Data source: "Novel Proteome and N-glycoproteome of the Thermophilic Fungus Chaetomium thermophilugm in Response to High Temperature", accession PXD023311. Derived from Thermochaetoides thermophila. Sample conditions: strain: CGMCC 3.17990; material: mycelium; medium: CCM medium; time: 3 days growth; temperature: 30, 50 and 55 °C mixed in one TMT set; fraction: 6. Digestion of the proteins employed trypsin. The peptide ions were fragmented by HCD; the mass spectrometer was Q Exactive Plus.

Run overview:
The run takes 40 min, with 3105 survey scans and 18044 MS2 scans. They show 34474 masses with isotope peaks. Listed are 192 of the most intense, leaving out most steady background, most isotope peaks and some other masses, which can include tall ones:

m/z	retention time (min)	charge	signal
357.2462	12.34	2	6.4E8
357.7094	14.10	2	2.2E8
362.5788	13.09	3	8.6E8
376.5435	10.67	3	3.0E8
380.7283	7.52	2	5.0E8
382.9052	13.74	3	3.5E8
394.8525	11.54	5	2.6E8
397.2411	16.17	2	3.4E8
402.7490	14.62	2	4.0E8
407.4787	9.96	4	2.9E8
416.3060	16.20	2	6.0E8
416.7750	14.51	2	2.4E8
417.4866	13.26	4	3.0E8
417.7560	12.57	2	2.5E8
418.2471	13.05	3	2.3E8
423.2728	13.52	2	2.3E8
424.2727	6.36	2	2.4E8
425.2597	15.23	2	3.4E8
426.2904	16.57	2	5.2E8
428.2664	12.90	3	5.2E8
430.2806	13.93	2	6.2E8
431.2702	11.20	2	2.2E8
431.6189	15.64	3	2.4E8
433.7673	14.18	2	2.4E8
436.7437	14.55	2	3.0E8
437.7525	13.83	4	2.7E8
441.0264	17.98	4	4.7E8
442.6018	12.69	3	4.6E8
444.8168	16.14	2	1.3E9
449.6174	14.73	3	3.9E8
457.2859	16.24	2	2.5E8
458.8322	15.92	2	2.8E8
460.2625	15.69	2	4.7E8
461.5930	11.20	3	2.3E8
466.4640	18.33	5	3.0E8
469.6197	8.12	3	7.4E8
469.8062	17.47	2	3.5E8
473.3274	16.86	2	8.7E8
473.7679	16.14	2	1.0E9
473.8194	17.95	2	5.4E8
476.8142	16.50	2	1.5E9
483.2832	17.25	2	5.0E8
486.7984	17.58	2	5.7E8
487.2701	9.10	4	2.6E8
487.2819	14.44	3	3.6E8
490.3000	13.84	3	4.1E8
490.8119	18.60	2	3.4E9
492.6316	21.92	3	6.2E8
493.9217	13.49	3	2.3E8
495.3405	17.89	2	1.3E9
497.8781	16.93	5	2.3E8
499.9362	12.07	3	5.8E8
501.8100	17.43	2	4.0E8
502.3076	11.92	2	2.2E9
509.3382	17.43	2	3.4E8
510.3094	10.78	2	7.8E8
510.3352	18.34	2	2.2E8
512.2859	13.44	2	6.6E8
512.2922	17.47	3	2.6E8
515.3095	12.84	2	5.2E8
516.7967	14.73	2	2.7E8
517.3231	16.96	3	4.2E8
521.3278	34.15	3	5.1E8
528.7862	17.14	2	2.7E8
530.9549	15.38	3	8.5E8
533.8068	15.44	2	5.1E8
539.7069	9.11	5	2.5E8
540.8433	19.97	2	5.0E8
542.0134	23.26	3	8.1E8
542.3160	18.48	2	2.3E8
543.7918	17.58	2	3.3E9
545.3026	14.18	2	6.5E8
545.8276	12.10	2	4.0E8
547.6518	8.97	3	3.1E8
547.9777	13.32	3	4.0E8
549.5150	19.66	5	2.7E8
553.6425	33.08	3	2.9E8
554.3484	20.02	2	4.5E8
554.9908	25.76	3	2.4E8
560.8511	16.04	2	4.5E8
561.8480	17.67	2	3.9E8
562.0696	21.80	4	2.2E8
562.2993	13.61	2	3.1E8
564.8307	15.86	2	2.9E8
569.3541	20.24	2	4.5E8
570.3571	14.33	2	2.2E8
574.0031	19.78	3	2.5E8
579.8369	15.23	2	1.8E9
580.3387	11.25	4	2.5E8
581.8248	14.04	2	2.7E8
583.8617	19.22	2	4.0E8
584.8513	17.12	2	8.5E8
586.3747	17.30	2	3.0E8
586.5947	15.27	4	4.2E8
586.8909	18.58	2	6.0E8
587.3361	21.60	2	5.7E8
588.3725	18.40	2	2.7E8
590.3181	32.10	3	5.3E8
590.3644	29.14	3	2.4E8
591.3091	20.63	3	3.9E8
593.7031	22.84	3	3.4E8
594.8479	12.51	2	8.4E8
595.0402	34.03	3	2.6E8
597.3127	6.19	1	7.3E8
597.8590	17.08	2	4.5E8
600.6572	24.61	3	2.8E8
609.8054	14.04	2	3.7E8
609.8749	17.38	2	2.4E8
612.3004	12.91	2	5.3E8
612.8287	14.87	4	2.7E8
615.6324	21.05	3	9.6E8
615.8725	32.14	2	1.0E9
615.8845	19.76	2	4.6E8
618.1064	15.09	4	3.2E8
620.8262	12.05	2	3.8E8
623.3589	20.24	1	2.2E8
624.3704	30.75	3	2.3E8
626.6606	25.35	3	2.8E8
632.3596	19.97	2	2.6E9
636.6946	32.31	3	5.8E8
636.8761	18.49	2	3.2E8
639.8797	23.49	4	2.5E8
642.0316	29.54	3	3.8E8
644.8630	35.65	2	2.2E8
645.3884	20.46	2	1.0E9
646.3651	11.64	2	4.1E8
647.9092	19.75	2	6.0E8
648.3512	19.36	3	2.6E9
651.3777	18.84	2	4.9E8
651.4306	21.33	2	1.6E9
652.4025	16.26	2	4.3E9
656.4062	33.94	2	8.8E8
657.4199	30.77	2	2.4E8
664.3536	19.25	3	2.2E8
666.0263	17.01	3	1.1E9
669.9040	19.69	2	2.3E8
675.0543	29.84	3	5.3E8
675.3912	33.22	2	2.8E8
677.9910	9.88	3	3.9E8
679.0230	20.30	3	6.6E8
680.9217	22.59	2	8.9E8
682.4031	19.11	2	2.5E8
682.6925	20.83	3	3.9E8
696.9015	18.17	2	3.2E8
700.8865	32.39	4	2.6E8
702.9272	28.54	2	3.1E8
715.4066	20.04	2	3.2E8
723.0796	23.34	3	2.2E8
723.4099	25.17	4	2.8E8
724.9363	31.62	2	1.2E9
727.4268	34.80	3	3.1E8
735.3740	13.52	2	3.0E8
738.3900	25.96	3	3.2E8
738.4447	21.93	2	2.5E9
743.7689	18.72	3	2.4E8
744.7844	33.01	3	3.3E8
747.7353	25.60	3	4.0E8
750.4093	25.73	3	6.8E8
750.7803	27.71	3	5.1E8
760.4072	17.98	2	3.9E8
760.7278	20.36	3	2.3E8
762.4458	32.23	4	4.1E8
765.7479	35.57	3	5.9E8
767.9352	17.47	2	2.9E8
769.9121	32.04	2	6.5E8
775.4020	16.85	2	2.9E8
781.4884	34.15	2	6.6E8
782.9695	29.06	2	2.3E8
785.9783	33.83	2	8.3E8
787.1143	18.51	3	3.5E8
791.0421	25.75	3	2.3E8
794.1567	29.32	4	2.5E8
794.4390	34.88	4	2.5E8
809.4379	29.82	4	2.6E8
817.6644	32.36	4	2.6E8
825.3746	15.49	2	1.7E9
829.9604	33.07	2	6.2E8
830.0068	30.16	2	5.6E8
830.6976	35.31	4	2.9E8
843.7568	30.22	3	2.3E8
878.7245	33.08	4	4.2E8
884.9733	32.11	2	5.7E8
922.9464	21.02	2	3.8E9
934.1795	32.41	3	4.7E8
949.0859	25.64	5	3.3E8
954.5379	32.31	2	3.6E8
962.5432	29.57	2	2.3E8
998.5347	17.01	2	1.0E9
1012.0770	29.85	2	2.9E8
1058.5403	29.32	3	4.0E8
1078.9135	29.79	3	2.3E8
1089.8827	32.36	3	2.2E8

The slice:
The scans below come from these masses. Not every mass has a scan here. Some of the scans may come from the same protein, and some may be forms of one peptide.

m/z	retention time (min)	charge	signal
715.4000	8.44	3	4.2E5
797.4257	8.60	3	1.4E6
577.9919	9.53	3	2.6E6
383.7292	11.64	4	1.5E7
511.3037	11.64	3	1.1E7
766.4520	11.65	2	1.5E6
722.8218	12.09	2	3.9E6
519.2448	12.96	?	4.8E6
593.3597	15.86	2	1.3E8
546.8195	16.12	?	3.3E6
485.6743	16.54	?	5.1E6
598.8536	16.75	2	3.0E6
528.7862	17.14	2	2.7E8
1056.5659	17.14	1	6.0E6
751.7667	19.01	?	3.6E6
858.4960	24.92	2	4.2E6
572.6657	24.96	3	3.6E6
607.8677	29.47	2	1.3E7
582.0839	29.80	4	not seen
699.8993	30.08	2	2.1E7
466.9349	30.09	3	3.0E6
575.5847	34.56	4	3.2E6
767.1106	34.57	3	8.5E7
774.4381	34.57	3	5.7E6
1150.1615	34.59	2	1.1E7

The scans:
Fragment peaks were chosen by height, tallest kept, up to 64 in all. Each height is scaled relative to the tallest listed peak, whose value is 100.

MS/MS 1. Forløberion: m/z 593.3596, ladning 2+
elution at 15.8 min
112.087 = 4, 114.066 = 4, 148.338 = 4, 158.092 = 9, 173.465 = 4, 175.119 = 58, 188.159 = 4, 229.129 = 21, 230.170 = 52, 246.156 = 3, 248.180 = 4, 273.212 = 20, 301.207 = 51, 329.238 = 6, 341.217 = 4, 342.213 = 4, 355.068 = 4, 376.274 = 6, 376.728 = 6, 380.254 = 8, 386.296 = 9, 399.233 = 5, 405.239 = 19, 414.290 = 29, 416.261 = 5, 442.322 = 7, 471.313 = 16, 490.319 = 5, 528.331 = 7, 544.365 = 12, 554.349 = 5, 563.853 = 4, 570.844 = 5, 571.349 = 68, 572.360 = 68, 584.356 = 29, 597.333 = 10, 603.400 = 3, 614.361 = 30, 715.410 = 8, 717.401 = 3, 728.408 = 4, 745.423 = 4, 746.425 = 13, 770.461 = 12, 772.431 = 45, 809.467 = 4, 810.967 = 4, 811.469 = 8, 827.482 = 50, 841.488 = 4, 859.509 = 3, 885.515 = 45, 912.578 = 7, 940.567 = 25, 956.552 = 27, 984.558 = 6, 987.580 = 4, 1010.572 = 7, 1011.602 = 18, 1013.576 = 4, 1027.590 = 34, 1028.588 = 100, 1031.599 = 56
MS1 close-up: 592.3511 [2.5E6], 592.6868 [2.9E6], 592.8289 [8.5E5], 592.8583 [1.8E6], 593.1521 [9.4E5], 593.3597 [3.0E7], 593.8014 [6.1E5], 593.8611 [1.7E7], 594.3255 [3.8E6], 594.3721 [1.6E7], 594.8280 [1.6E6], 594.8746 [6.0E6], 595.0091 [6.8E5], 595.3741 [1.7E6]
Fragment assignments:
ion	m/z
y1 +R	175.119
y2 +A	246.156
y4 +GL	416.261
y6 +PT	614.361
y7 +T	715.410
y8 +G	772.431
y9 +L	885.515
b1 +(+229.16)-A	301.207
b2 +L	414.290
b3 +G	471.313
b4 +T	572.360
b6 +PT	770.461
b7 +G	827.482
b8 +L	940.567
b9 +A	1011.602
y1-NH3	158.092
y2-NH3	229.129
y3-NH3	342.213
y4-NH3	399.233
y6-NH3	597.333
b4-H2O	554.349
b7-H2O	809.467
a1	273.212
a2	386.296
a4	544.365
p-H2O++	584.356
R-NH3 immonium	112.087
cleaved tag	230.170
Sequence: (+229.16)-ALGTPTGLAR
Est. probability: 0.99

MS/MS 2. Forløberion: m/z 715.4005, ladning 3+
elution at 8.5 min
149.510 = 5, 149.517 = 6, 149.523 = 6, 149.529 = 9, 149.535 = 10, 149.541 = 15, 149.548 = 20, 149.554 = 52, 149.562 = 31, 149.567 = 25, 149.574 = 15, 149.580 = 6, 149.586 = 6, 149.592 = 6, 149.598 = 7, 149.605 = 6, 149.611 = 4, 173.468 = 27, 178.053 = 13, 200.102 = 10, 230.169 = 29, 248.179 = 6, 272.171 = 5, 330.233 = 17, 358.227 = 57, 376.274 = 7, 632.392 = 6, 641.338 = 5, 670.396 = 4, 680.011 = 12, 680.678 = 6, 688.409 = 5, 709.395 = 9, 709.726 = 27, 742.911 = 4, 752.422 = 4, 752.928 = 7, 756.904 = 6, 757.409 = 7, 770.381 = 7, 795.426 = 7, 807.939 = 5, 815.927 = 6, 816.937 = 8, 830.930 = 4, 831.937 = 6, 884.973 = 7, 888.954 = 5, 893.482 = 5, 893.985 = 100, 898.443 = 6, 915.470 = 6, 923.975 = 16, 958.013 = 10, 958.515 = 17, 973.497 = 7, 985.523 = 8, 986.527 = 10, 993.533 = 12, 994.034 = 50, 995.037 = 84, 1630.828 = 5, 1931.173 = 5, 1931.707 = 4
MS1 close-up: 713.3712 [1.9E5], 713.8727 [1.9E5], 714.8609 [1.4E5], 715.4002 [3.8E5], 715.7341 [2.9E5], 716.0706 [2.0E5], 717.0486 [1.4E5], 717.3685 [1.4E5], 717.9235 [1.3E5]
Fragment assignments:
ion	m/z
y1 +K(+229.16)	376.274
y3 +QQ	632.392
y8++	752.422
y9++ +E	816.937
y11++ +PG	893.985
b1 +(+229.16)-Q	358.227
b4 +PGE	641.338
b5 +E	770.381
b6 +Q	898.443
b9++ +QK(+229.16)E	756.904
b11++ +QQ	884.973
y9-H2O++	807.939
a1	330.233
p-H2O+++	709.395
p-NH3+++	709.726
cleaved tag	230.169
y8++ iso1	752.928
b9++ iso1	757.409
Sequence: (+229.16)-QPGEEQQK(+229.16)EQQK(+229.16)
Est. probability: 0.99

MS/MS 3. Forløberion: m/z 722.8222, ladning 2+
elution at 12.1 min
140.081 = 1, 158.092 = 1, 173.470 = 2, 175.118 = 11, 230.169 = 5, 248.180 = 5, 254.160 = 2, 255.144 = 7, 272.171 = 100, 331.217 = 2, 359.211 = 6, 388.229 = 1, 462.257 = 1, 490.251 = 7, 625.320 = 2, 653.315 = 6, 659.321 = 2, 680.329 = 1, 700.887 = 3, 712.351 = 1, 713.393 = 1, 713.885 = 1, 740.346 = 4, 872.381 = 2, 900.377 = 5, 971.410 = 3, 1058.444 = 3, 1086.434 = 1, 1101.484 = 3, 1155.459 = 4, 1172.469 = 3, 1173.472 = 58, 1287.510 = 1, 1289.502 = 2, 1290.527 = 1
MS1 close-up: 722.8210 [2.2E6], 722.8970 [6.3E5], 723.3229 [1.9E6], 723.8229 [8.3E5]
Fragment assignments:
ion	m/z
y1 +R	175.118
y2 +P	272.171
y9	1086.434
b1 +(+229.16)-E	359.211
b2 +M	490.251
b3 +Y	653.315
b4 +S	740.346
b5 +C(+57.02)	900.377
b6 +A	971.410
b7 +S	1058.444
b8 +D	1173.472
y1-NH3	158.092
y2-H2O	254.160
y2-NH3	255.144
b8-H2O	1155.459
a1	331.217
a2	462.257
a3	625.320
a4	712.351
a5	872.381
cleaved tag	230.169
Sequence: (+229.16)-EMYSC(+57.02)ASDPR
Est. probability: 0.99

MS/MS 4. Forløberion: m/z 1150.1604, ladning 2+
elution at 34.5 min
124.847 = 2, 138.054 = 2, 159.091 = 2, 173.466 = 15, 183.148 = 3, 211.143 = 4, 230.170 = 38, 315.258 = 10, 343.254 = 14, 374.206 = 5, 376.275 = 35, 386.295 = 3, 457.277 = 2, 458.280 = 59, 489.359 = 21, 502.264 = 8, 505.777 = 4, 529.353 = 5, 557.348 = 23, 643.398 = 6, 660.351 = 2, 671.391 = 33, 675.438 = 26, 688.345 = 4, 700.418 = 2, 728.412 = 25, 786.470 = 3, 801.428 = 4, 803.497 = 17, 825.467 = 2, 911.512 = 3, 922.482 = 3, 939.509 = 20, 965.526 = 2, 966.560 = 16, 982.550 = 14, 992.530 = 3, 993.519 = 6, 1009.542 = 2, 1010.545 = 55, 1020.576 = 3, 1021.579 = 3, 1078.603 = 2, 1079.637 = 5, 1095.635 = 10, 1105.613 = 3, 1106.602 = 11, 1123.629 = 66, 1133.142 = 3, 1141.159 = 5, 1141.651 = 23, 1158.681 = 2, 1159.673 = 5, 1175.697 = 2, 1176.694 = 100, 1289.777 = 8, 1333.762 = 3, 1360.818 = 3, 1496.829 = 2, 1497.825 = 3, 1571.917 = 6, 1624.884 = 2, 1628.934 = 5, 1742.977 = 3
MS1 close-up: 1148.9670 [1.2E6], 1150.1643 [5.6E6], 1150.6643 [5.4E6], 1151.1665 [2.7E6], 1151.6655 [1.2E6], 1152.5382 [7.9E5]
Fragment assignments:
ion	m/z
y1 +K(+229.16)	376.275
y2 +L	489.359
y3 +W	675.438
y4 +Q	803.497
y5 +Y	966.560
y6 +L	1079.637
y7 +P	1176.694
y8 +I	1289.777
y9 +A	1360.818
y11 +PN	1571.917
y12 +G	1628.934
y13 +N	1742.977
b1 +(+229.16)-I	343.254
b2 +D	458.280
b3 +V	557.348
b4 +N	671.391
b5 +G	728.412
b6 +P	825.467
b7 +N	939.509
b8 +A	1010.545
b9 +I	1123.629
b11 +PL	1333.762
b12 +Y	1496.829
b13 +Q	1624.884
y7-NH3	1159.673
b7-NH3	922.482
b8-H2O	992.530
b8-NH3	993.519
b9-H2O	1105.613
b9-NH3	1106.602
a1	315.258
a3	529.353
a4	643.398
a5	700.418
a7	911.512
a8	982.550
a9	1095.635
p-H2O++	1141.159
p-NH3++	1141.651
internal-IP-CO	183.148
internal-IP	211.143
internal-PLY	374.206
internal-PLYQ	502.264
internal-PLYQW	688.345
internal-PLYQWL	801.428
W immonium	159.091
cleaved tag	230.170
b12 iso1	1497.825
Sequence: (+229.16)-IDVNGPNAIPLYQWLK(+229.16)
Est. probability: 0.99

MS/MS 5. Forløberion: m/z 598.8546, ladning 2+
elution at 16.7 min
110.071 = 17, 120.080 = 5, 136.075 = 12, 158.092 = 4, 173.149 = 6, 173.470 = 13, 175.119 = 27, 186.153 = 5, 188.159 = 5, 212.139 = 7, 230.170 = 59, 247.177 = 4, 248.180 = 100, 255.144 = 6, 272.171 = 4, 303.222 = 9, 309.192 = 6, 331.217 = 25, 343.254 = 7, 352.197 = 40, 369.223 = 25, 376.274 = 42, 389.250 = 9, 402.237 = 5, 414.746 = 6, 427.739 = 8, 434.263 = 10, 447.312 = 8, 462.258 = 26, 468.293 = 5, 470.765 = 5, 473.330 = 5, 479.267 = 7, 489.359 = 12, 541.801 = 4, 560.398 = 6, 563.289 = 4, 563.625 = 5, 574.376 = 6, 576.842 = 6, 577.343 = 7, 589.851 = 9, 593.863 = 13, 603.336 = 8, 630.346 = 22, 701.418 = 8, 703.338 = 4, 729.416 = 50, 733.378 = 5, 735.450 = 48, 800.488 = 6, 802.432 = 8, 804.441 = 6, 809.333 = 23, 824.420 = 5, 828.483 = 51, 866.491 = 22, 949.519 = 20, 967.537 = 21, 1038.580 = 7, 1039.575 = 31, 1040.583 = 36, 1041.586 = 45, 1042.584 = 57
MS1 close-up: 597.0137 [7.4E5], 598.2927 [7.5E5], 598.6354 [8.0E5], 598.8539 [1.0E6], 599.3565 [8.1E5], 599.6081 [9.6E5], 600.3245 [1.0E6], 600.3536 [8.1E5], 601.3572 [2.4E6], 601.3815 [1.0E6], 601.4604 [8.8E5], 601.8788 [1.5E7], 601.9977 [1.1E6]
Fragment assignments:
ion	m/z
y1 +R	175.119
y2 +P	272.171
y3 +P	369.223
y4 +V	468.293
y7 +PAV	735.450
y8 +M	866.491
b1 +(+229.16)-T	331.217
b2 +M	462.258
b4 +PA	630.346
b5 +V	729.416
b6 +V	828.483
y1-NH3	158.092
y2-NH3	255.144
y3-NH3	352.197
a1	303.222
a2	434.263
a5	701.418
a6	800.488
p-H2O++	589.851
cleaved tag	230.170
Sequence: (+229.16)-TMPAVVPPR
Est. probability: 0.99

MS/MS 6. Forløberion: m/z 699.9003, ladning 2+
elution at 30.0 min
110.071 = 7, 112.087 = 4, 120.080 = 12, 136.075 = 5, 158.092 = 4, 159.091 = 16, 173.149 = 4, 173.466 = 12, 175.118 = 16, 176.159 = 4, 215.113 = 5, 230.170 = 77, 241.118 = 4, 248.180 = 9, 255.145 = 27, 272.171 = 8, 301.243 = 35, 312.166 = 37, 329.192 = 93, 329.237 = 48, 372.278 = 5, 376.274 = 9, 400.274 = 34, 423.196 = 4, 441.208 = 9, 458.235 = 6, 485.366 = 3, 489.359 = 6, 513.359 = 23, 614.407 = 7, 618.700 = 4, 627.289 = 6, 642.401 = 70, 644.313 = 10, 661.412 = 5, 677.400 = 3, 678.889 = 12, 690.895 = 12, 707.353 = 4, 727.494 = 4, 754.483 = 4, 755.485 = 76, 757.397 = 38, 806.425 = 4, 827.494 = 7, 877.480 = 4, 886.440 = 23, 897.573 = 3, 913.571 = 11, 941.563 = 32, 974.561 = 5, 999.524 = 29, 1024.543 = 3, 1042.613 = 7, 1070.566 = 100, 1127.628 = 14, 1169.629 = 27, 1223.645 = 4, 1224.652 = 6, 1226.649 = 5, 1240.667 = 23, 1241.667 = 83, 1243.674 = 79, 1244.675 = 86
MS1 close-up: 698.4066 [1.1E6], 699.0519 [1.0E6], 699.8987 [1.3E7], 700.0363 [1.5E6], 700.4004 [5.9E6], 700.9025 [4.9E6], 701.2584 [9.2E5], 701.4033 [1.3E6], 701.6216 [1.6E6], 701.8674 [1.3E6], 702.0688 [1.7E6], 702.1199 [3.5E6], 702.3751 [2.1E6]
Fragment assignments:
ion	m/z
y1 +R	175.118
y2 +P	272.171
y3 +G	329.192
y4 +E	458.235
y5 +W	644.313
y6 +L	757.397
y7 +E	886.440
y8 +L	999.524
y9 +A	1070.566
b1 +(+229.16)-V	329.237
b2 +A	400.274
b3 +L	513.359
b4 +E	642.401
b5 +L	755.485
b6 +W	941.563
b8 +EG	1127.628
y1-NH3	158.092
y2-NH3	255.145
y3-NH3	312.166
y4-NH3	441.208
y5-NH3	627.289
a1	301.243
a2	372.278
a3	485.366
a4	614.407
a5	727.494
a6	913.571
p-H2O++	690.895
R-NH3 immonium	112.087
W immonium	159.091
cleaved tag	230.170
Sequence: (+229.16)-VALELWEGPR
Est. probability: 0.99

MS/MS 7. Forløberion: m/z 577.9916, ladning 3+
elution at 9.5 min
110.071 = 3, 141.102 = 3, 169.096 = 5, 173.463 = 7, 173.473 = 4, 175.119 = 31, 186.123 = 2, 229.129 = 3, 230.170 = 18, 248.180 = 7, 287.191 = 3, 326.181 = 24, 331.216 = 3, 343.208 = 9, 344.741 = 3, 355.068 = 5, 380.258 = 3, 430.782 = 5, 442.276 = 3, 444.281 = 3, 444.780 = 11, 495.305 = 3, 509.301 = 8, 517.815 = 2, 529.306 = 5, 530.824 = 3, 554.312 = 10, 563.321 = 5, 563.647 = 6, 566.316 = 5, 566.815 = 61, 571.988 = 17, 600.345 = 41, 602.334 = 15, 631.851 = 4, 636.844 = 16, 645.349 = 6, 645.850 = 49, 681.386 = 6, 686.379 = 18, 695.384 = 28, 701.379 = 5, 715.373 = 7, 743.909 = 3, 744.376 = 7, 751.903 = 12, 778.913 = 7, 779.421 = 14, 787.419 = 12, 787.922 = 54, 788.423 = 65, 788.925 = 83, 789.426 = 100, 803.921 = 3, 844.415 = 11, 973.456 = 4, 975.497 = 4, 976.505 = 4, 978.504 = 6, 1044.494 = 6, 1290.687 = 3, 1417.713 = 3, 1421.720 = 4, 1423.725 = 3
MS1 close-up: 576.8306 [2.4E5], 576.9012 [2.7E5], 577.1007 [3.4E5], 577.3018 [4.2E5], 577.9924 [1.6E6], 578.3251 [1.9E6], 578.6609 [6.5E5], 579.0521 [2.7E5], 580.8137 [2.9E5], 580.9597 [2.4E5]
Fragment assignments:
ion	m/z
y1 +R	175.119
y3 +PA	343.208
y4 +V	442.276
y5 +S	529.306
y6 +A	600.345
y7 +D	715.373
y8 +E	844.415
y9 +E	973.456
y10 +A	1044.494
y11++ +K(+229.16)	701.379
b1 +(+229.16)-T	331.216
b2++ +K(+229.16)	344.741
b3++ +A	380.258
b4++ +E	444.780
b5++ +E	509.301
b6++ +D	566.815
b7++ +A	602.334
b8 +S	1290.687
b8++	645.850
b9++ +V	695.384
b10++ +P	743.909
b11++ +A	779.421
y2-NH3	229.129
y3-NH3	326.181
b8-H2O++	636.844
b9-H2O++	686.379
p-H2O+++	571.988
internal-PA-CO	141.102
internal-PA	169.096
cleaved tag	230.170
Sequence: (+229.16)-TK(+229.16)AEEDASVPAR
Est. probability: 0.99

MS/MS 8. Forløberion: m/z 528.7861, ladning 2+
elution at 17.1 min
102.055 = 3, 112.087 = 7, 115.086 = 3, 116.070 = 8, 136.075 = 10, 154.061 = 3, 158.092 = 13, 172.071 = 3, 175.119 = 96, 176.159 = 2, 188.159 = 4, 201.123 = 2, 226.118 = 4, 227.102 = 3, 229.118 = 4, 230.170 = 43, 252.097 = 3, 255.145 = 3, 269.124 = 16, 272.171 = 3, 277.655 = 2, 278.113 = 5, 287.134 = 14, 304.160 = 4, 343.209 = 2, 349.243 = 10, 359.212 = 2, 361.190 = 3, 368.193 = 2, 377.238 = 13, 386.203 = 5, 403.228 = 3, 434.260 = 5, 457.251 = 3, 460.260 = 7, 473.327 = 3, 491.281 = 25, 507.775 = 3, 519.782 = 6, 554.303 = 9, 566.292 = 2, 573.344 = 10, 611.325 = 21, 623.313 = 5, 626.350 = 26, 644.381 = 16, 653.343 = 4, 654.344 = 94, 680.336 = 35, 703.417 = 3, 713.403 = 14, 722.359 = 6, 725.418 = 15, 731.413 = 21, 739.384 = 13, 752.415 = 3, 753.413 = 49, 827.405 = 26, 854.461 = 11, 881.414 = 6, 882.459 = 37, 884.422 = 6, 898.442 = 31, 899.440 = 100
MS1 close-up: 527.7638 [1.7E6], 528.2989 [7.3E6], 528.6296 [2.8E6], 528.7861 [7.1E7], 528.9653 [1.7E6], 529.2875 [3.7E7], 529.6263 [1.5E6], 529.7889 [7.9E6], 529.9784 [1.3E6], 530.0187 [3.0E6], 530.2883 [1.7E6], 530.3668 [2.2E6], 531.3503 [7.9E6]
Fragment assignments:
ion	m/z
y1 +R	175.119
y2 +E	304.160
y3 +V	403.228
y4 +Y	566.292
y5 +G	623.313
y6 +G	680.336
b1 +(+229.16)-F	377.238
b2 +G	434.260
b3 +G	491.281
b4 +Y	654.344
b5 +V	753.413
b6 +E	882.459
y1-NH3	158.092
y2-NH3	287.134
y3-NH3	386.203
a1	349.243
a4	626.350
a5	725.418
a6	854.461
p-H2O++	519.782
internal-VE-CO	201.123
internal-VE	229.118
internal-GGY	278.113
E immonium	102.055
R-NH3 immonium	112.087
Y immonium	136.075
cleaved tag	230.170
Sequence: (+229.16)-FGGYVER
Est. probability: 0.99

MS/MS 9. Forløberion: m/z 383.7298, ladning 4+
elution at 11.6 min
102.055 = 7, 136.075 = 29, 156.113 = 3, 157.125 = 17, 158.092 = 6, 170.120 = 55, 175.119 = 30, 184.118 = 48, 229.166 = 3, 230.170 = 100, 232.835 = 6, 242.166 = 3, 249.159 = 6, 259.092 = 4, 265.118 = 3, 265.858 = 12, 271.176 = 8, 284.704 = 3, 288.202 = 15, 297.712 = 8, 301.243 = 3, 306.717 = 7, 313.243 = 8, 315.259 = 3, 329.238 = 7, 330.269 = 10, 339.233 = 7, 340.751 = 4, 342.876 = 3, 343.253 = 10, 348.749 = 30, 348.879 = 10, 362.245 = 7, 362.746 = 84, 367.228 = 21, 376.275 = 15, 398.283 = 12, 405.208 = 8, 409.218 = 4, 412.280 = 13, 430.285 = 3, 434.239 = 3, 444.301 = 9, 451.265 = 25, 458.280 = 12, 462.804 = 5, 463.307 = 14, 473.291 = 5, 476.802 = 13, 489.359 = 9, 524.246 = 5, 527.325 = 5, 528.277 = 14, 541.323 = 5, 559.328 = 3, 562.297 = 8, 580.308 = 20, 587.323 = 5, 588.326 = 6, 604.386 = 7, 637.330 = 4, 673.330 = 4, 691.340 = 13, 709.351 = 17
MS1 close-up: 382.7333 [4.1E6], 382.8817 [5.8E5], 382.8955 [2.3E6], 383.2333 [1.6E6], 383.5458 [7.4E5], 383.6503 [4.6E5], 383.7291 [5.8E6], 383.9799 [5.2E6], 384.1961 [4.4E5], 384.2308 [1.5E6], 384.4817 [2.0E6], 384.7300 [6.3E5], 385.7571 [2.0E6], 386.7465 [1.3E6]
Fragment assignments:
ion	m/z
y1 +R	175.119
y2 +I	288.202
y3 +Y	451.265
y4 +E	580.308
y5 +E	709.351
b1 +(+229.16)-H	367.228
b1++	184.118
b2++ +K(+229.16)	362.746
b2+++	242.166
b3++ +V	412.280
b4++ +E	476.802
b5++ +E	541.323
y1-NH3	158.092
y2-NH3	271.176
y3-NH3	434.239
y4-H2O	562.297
y5-H2O	691.340
a1	339.233
internal-EE	259.092
E immonium	102.055
Y immonium	136.075
cleaved tag	230.170
Sequence: (+229.16)-HK(+229.16)VEEYIR
Est. probability: 0.99

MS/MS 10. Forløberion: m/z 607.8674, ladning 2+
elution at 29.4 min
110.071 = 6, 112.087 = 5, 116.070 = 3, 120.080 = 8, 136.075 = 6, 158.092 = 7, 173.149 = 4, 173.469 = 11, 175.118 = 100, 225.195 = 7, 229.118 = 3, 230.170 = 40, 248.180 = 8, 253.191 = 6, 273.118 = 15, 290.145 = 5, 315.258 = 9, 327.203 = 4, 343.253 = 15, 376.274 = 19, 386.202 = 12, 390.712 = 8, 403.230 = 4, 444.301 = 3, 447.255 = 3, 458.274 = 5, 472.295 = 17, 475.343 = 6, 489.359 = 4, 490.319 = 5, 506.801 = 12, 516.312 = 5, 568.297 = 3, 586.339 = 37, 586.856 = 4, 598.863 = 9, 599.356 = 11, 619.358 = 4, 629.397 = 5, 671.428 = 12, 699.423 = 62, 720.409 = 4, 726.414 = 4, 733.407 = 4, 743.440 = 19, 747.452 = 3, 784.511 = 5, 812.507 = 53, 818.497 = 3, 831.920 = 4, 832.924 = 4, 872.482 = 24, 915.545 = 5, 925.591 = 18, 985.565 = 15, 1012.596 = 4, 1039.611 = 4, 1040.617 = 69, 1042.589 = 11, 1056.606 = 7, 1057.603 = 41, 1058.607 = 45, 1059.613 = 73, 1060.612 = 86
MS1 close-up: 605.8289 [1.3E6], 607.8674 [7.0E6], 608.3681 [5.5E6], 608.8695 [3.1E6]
Fragment assignments:
ion	m/z
y1 +R	175.118
y2 +D	290.145
y3 +L	403.230
y4 +L	516.312
y5 +L	629.397
y6 +N	743.440
y7 +E	872.482
b1 +(+229.16)-L	343.253
b2 +E	472.295
b3 +N	586.339
b4 +L	699.423
b5 +L	812.507
b6 +L	925.591
b7 +D	1040.617
y1-NH3	158.092
y2-NH3	273.118
y3-NH3	386.202
y6-NH3	726.414
a1	315.258
a2	444.301
a4	671.428
a5	784.511
p-H2O++	598.863
p-NH3++	599.356
internal-LD	229.118
R-NH3 immonium	112.087
cleaved tag	230.170
Sequence: (+229.16)-LENLLLDR
Est. probability: 0.99

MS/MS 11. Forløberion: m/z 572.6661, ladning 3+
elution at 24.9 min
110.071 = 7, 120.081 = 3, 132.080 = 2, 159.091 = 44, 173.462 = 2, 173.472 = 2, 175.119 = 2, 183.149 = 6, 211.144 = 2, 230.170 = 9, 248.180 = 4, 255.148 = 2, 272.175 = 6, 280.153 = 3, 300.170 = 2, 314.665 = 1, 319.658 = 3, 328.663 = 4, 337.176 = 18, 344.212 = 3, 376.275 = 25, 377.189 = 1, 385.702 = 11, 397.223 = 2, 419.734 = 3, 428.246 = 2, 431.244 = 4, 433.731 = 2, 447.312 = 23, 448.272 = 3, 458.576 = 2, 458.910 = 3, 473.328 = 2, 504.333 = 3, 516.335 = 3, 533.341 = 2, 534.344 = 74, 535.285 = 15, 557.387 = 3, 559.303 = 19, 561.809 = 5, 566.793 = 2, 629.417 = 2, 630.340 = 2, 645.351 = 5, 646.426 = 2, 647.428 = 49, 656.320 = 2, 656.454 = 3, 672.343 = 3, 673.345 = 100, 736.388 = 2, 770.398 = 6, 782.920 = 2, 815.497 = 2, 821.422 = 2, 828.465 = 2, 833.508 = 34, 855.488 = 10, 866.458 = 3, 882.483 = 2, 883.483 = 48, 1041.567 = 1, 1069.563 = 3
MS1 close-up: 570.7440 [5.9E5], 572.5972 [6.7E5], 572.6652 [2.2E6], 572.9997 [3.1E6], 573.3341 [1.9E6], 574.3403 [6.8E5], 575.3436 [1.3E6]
Fragment assignments:
ion	m/z
y1 +K(+229.16)	376.275
y2 +A	447.312
y3 +S	534.344
y4 +L	647.428
y5 +W	833.508
b1 +(+229.16)-N	344.212
b2 +S	431.244
b3 +Q	559.303
b4 +N	673.345
b5 +P	770.398
b6 +L	883.483
b7 +W	1069.563
y3-H2O	516.335
y4-H2O	629.417
y5-H2O	815.497
b4-NH3	656.320
b6-NH3	866.458
a4	645.351
a6	855.488
a7	1041.567
internal-PL-CO	183.149
internal-PL	211.144
internal-LW-CO	272.175
internal-LW	300.170
internal-PLW	397.223
W immonium	159.091
cleaved tag	230.170
Sequence: (+229.16)-NSQNPLWLSAK(+229.16)
Est. probability: 0.99

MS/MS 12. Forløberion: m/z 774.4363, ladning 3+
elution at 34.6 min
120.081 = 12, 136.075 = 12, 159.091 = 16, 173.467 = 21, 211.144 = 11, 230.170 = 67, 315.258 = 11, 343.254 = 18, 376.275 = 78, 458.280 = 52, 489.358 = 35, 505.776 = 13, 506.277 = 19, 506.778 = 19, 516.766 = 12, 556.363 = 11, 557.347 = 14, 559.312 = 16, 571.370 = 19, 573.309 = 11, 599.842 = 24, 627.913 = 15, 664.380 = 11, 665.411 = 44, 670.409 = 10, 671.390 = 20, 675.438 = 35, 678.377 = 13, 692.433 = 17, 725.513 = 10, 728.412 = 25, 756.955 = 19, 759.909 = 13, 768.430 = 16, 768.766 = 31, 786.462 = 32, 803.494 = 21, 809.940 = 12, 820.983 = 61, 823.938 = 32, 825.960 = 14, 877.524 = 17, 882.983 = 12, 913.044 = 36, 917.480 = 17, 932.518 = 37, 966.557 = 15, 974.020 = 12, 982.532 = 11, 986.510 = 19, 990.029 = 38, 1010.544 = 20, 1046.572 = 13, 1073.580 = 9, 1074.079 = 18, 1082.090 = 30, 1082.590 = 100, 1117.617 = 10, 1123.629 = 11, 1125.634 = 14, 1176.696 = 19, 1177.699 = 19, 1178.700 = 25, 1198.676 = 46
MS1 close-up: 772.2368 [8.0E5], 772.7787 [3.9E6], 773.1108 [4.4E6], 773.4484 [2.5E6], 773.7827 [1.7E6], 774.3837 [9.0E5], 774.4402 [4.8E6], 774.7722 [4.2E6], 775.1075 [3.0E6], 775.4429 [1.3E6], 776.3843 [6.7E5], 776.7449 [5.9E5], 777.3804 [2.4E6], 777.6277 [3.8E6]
Fragment assignments: nothing assigned
Sequence: no confident match

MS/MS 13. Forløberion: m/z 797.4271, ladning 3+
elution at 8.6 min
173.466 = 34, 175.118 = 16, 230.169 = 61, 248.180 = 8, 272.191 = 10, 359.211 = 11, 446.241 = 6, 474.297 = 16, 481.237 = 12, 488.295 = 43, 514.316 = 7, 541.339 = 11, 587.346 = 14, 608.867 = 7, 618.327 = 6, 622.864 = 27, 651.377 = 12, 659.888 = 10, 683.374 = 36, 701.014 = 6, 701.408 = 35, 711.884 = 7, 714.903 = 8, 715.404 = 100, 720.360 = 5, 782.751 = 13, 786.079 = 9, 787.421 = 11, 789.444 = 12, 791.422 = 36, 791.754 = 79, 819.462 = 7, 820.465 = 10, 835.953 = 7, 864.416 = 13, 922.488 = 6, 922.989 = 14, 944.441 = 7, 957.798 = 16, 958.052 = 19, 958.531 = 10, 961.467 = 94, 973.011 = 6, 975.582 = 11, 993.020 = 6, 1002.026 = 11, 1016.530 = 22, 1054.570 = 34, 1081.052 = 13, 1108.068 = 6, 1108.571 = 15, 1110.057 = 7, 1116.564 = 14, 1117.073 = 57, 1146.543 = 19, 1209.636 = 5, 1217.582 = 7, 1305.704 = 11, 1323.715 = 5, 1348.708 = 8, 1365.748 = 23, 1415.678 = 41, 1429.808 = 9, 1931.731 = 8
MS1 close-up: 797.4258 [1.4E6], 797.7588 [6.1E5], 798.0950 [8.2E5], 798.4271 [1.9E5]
Fragment assignments:
ion	m/z
y1 +R	175.118
y7	720.360
y9 +GS	864.416
y10 +P	961.467
y10++	481.237
y12 +GQ	1146.543
y13 +A	1217.582
y15 +PT	1415.678
y17++ +AK(+229.16)	922.488
y18++ +T	973.011
y19++ +S	1016.530
b1 +(+229.16)-E	359.211
b2 +S	446.241
b4 +TA	618.327
b5 +K(+229.16)	975.582
b5++	488.295
b7++ +PT	587.346
b8++ +A	622.864
b9++ +G	651.377
b10 +Q	1429.808
b10++	715.404
b13++ +PGS	835.953
b15++ +SS	922.989
b17++ +AS	1002.026
b19++ +VN	1108.571
y10-NH3	944.441
b17-H2O++	993.020
p-H2O+++	791.422
p-NH3+++	791.754
cleaved tag	230.169
Sequence: (+229.16)-ESTAK(+229.16)PTAGQPGSSSASVNR
Est. probability: 0.99

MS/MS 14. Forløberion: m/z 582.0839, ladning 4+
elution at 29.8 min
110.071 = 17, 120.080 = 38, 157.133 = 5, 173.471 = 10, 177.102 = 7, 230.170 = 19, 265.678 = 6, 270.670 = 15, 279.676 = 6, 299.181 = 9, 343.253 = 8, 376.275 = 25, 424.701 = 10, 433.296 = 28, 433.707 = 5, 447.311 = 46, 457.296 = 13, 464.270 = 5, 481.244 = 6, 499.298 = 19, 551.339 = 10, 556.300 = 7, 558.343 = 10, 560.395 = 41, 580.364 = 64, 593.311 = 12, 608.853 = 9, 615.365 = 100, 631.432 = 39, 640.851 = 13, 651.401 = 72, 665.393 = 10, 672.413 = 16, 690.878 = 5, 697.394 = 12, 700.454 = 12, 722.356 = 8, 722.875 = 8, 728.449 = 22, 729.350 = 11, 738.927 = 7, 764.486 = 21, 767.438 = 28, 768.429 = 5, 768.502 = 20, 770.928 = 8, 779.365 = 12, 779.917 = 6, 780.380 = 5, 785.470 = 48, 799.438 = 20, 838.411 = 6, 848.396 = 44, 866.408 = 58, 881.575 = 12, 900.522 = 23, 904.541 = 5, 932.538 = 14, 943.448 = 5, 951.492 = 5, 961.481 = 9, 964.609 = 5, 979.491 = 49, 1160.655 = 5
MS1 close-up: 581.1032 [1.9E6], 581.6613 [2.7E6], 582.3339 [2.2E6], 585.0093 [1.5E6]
Fragment assignments:
ion	m/z
y1 +K(+229.16)	376.275
y2 +A	447.311
y3 +L	560.395
y4 +A	631.432
y6 +LH	881.575
y9++ +DHM(+15.99)	640.851
y10++ +L	697.394
y11++ +F	770.928
y12++ +G	799.438
b1 +(+229.16)-I	343.253
b2 +N	457.296
b3 +T	558.343
b4 +G	615.365
b5 +I	728.449
b6 +G	785.470
b7 +F	932.538
b9 +LD	1160.655
b11++ +HM(+15.99)	722.875
y7-CH4SO	964.609
y9-CH4SO++	608.853
y10-CH4SO++	665.393
y11-CH4SO++	738.927
y12-CH4SO++	767.438
a5	700.454
a7	904.541
H immonium	110.071
F immonium	120.080
cleaved tag	230.170
Sequence: (+229.16)-INTGIGFLDHM(+15.99)LHALAK(+229.16)
Est. probability: 0.99

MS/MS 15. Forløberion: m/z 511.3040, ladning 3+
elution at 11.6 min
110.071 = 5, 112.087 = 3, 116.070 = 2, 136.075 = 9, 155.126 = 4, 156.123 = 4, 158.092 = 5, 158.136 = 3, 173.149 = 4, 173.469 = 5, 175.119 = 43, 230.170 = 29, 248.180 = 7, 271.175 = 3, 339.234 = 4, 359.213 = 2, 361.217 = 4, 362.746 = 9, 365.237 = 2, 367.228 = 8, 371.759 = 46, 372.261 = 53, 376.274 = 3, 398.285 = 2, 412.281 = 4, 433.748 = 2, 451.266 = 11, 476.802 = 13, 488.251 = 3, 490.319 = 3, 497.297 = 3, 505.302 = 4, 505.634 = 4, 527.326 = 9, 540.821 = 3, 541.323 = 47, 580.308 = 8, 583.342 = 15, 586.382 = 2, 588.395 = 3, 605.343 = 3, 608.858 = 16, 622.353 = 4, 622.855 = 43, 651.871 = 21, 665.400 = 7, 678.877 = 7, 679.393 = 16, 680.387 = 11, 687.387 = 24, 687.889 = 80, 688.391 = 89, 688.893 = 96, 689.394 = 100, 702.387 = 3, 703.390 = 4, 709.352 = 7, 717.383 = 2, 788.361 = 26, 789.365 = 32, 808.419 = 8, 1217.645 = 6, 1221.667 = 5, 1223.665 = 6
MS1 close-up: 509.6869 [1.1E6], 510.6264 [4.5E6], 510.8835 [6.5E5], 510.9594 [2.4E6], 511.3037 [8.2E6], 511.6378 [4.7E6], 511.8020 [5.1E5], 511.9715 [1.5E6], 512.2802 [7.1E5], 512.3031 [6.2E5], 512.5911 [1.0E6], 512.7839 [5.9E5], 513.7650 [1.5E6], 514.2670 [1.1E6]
Same neutral mass as scan 9, in a different charge state and at about the same time. The peaks in common include that scan's b2++, b3++, b4++, b5++, y1, y3, y4 and y5.
Fragment assignments:
ion	m/z
y1 +R	175.119
y3 +YI	451.266
y4 +E	580.308
y5 +E	709.352
y6 +V	808.419
y7++ +K(+229.16)	583.342
b1 +(+229.16)-H	367.228
b2++ +K(+229.16)	362.746
b3++ +V	412.281
b4++ +E	476.802
b5++ +E	541.323
b6++ +Y	622.855
b7++ +I	679.393
y1-NH3	158.092
y2-NH3	271.175
a1	339.234
p-H2O+++	505.302
H immonium	110.071
R-NH3 immonium	112.087
Y immonium	136.075
cleaved tag	230.170
p-H2O+++ iso1	505.634
Sequence: (+229.16)-HK(+229.16)VEEYIR
Est. probability: 0.99

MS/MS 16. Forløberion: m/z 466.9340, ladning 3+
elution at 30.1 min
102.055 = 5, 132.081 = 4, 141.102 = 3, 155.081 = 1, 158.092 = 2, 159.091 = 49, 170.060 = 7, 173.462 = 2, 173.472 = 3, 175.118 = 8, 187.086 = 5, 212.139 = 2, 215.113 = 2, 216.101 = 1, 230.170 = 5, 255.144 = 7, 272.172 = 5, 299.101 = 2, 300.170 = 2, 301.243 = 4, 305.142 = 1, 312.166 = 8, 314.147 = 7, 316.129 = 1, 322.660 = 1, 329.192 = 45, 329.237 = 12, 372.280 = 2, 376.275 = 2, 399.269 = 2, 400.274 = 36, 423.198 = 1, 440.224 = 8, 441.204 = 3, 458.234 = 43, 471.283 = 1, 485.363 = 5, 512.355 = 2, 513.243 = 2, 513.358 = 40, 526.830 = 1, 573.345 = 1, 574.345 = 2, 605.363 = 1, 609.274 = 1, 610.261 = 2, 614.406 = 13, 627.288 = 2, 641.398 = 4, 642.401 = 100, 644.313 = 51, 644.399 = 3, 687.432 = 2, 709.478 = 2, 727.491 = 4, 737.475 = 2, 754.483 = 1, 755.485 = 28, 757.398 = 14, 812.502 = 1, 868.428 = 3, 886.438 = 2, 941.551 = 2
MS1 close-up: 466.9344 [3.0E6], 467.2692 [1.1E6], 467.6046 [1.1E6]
The same neutral mass as scan 6, in a different charge state and at about the same time. The peaks in common include scan 6's b5, y1, y2, y3, y4, y5, y6 and y7.
Fragment assignments:
ion	m/z
y1 +R	175.118
y2 +P	272.172
y3 +G	329.192
y4 +E	458.234
y5 +W	644.313
y5++	322.660
y6 +L	757.398
y7 +E	886.438
b1 +(+229.16)-V	329.237
b2 +A	400.274
b3 +L	513.358
b4 +E	642.401
b5 +L	755.485
y1-NH3	158.092
y2-NH3	255.144
y3-NH3	312.166
y4-H2O	440.224
y4-NH3	441.204
y5-NH3	627.288
y5-NH3++	314.147
y7-H2O	868.428
b5-H2O	737.475
a1	301.243
a2	372.280
a3	485.363
a4	614.406
a5	727.491
internal-GP	155.081
internal-LW	300.170
internal-WE	316.129
E immonium	102.055
W immonium	159.091
cleaved tag	230.170
Sequence: (+229.16)-VALELWEGPR
Est. probability: 0.99

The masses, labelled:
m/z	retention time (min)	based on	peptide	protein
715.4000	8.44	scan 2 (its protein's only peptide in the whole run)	(+229.16)-QPGEEQQK(+229.16)EQQK(+229.16)	non-specific serine/threonine protein kinase (G0S601) (rests on one peptide)
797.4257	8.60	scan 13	(+229.16)-ESTAK(+229.16)PTAGQPGSSSASVNR	Folliculin-interacting protein N-terminal domain-containing protein (G0S5T2)
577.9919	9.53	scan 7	(+229.16)-TK(+229.16)AEEDASVPAR	Folliculin-interacting protein N-terminal domain-containing protein (G0S5T2)
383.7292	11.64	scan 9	(+229.16)-HK(+229.16)VEEYIR	NmrA-like domain-containing protein (G0SE31)
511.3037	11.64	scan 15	(+229.16)-HK(+229.16)VEEYIR	NmrA-like domain-containing protein (G0SE31)
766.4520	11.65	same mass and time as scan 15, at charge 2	(+229.16)-HK(+229.16)VEEYIR	NmrA-like domain-containing protein (G0SE31)
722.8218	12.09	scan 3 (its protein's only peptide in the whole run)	(+229.16)-EMYSC(+57.02)ASDPR	Zn(2)-C6 fungal-type domain-containing protein (G0SCX9) (rests on one peptide)
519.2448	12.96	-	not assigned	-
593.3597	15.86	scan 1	(+229.16)-ALGTPTGLAR	Imidazoleglycerol-phosphate dehydratase (G0SGJ1)
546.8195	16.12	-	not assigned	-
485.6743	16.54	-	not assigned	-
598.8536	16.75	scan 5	(+229.16)-TMPAVVPPR	non-specific serine/threonine protein kinase (G0SHT9)
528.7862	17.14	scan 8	(+229.16)-FGGYVER	Glutathione peroxidase (G0S830)
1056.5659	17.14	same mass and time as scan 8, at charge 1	(+229.16)-FGGYVER	Glutathione peroxidase (G0S830)
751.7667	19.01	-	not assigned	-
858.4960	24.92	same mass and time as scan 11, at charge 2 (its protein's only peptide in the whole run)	(+229.16)-NSQNPLWLSAK(+229.16)	Aminotransferase-like protein (G0SBX4) (rests on one peptide)
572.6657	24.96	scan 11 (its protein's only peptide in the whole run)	(+229.16)-NSQNPLWLSAK(+229.16)	Aminotransferase-like protein (G0SBX4) (rests on one peptide)
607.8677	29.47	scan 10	(+229.16)-LENLLLDR	non-specific serine/threonine protein kinase (G0SHT9)
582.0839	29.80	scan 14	(+229.16)-INTGIGFLDHM(+15.99)LHALAK(+229.16)	Imidazoleglycerol-phosphate dehydratase (G0SGJ1)
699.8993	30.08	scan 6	(+229.16)-VALELWEGPR	NmrA-like domain-containing protein (G0SE31)
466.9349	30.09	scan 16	(+229.16)-VALELWEGPR	NmrA-like domain-containing protein (G0SE31)
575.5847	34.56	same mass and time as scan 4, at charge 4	(+229.16)-IDVNGPNAIPLYQWLK(+229.16)	Glutathione peroxidase (G0S830)
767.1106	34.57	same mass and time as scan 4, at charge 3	(+229.16)-IDVNGPNAIPLYQWLK(+229.16)	Glutathione peroxidase (G0S830)
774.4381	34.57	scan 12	not assigned	-
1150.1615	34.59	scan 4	(+229.16)-IDVNGPNAIPLYQWLK(+229.16)	Glutathione peroxidase (G0S830)

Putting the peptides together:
- Scans 1 and 14: 2 peptides of Imidazoleglycerol-phosphate dehydratase (CTHT_0066510, G0SGJ1, Chaetomium thermophilum). These scans cover residues 62-78 and 114-123 of its 230 residues.
- Scans 4 and 8: 2 peptides of Glutathione peroxidase (CTHT_0029180, G0S830, Chaetomium thermophilum). These scans cover residues 99-114 and 120-126 of its 165 residues.
- Scans 5 and 10: 2 peptides of non-specific serine/threonine protein kinase (CTHT_0073340, G0SHT9, Chaetomium thermophilum). These scans cover residues 33-41 and 321-328 of its 1063 residues.
- Scans 6, 9, 15 and 16: 2 peptides of NmrA-like domain-containing protein (CTHT_0062230, G0SE31, Chaetomium thermophilum). These scans cover residues 175-182 and 337-346 of its 440 residues.
- Scans 7 and 13: 2 peptides of Folliculin-interacting protein N-terminal domain-containing protein (CTHT_0033520, G0S5T2, Chaetomium thermophilum). These scans cover residues 573-584 and 794-813 of its 1276 residues.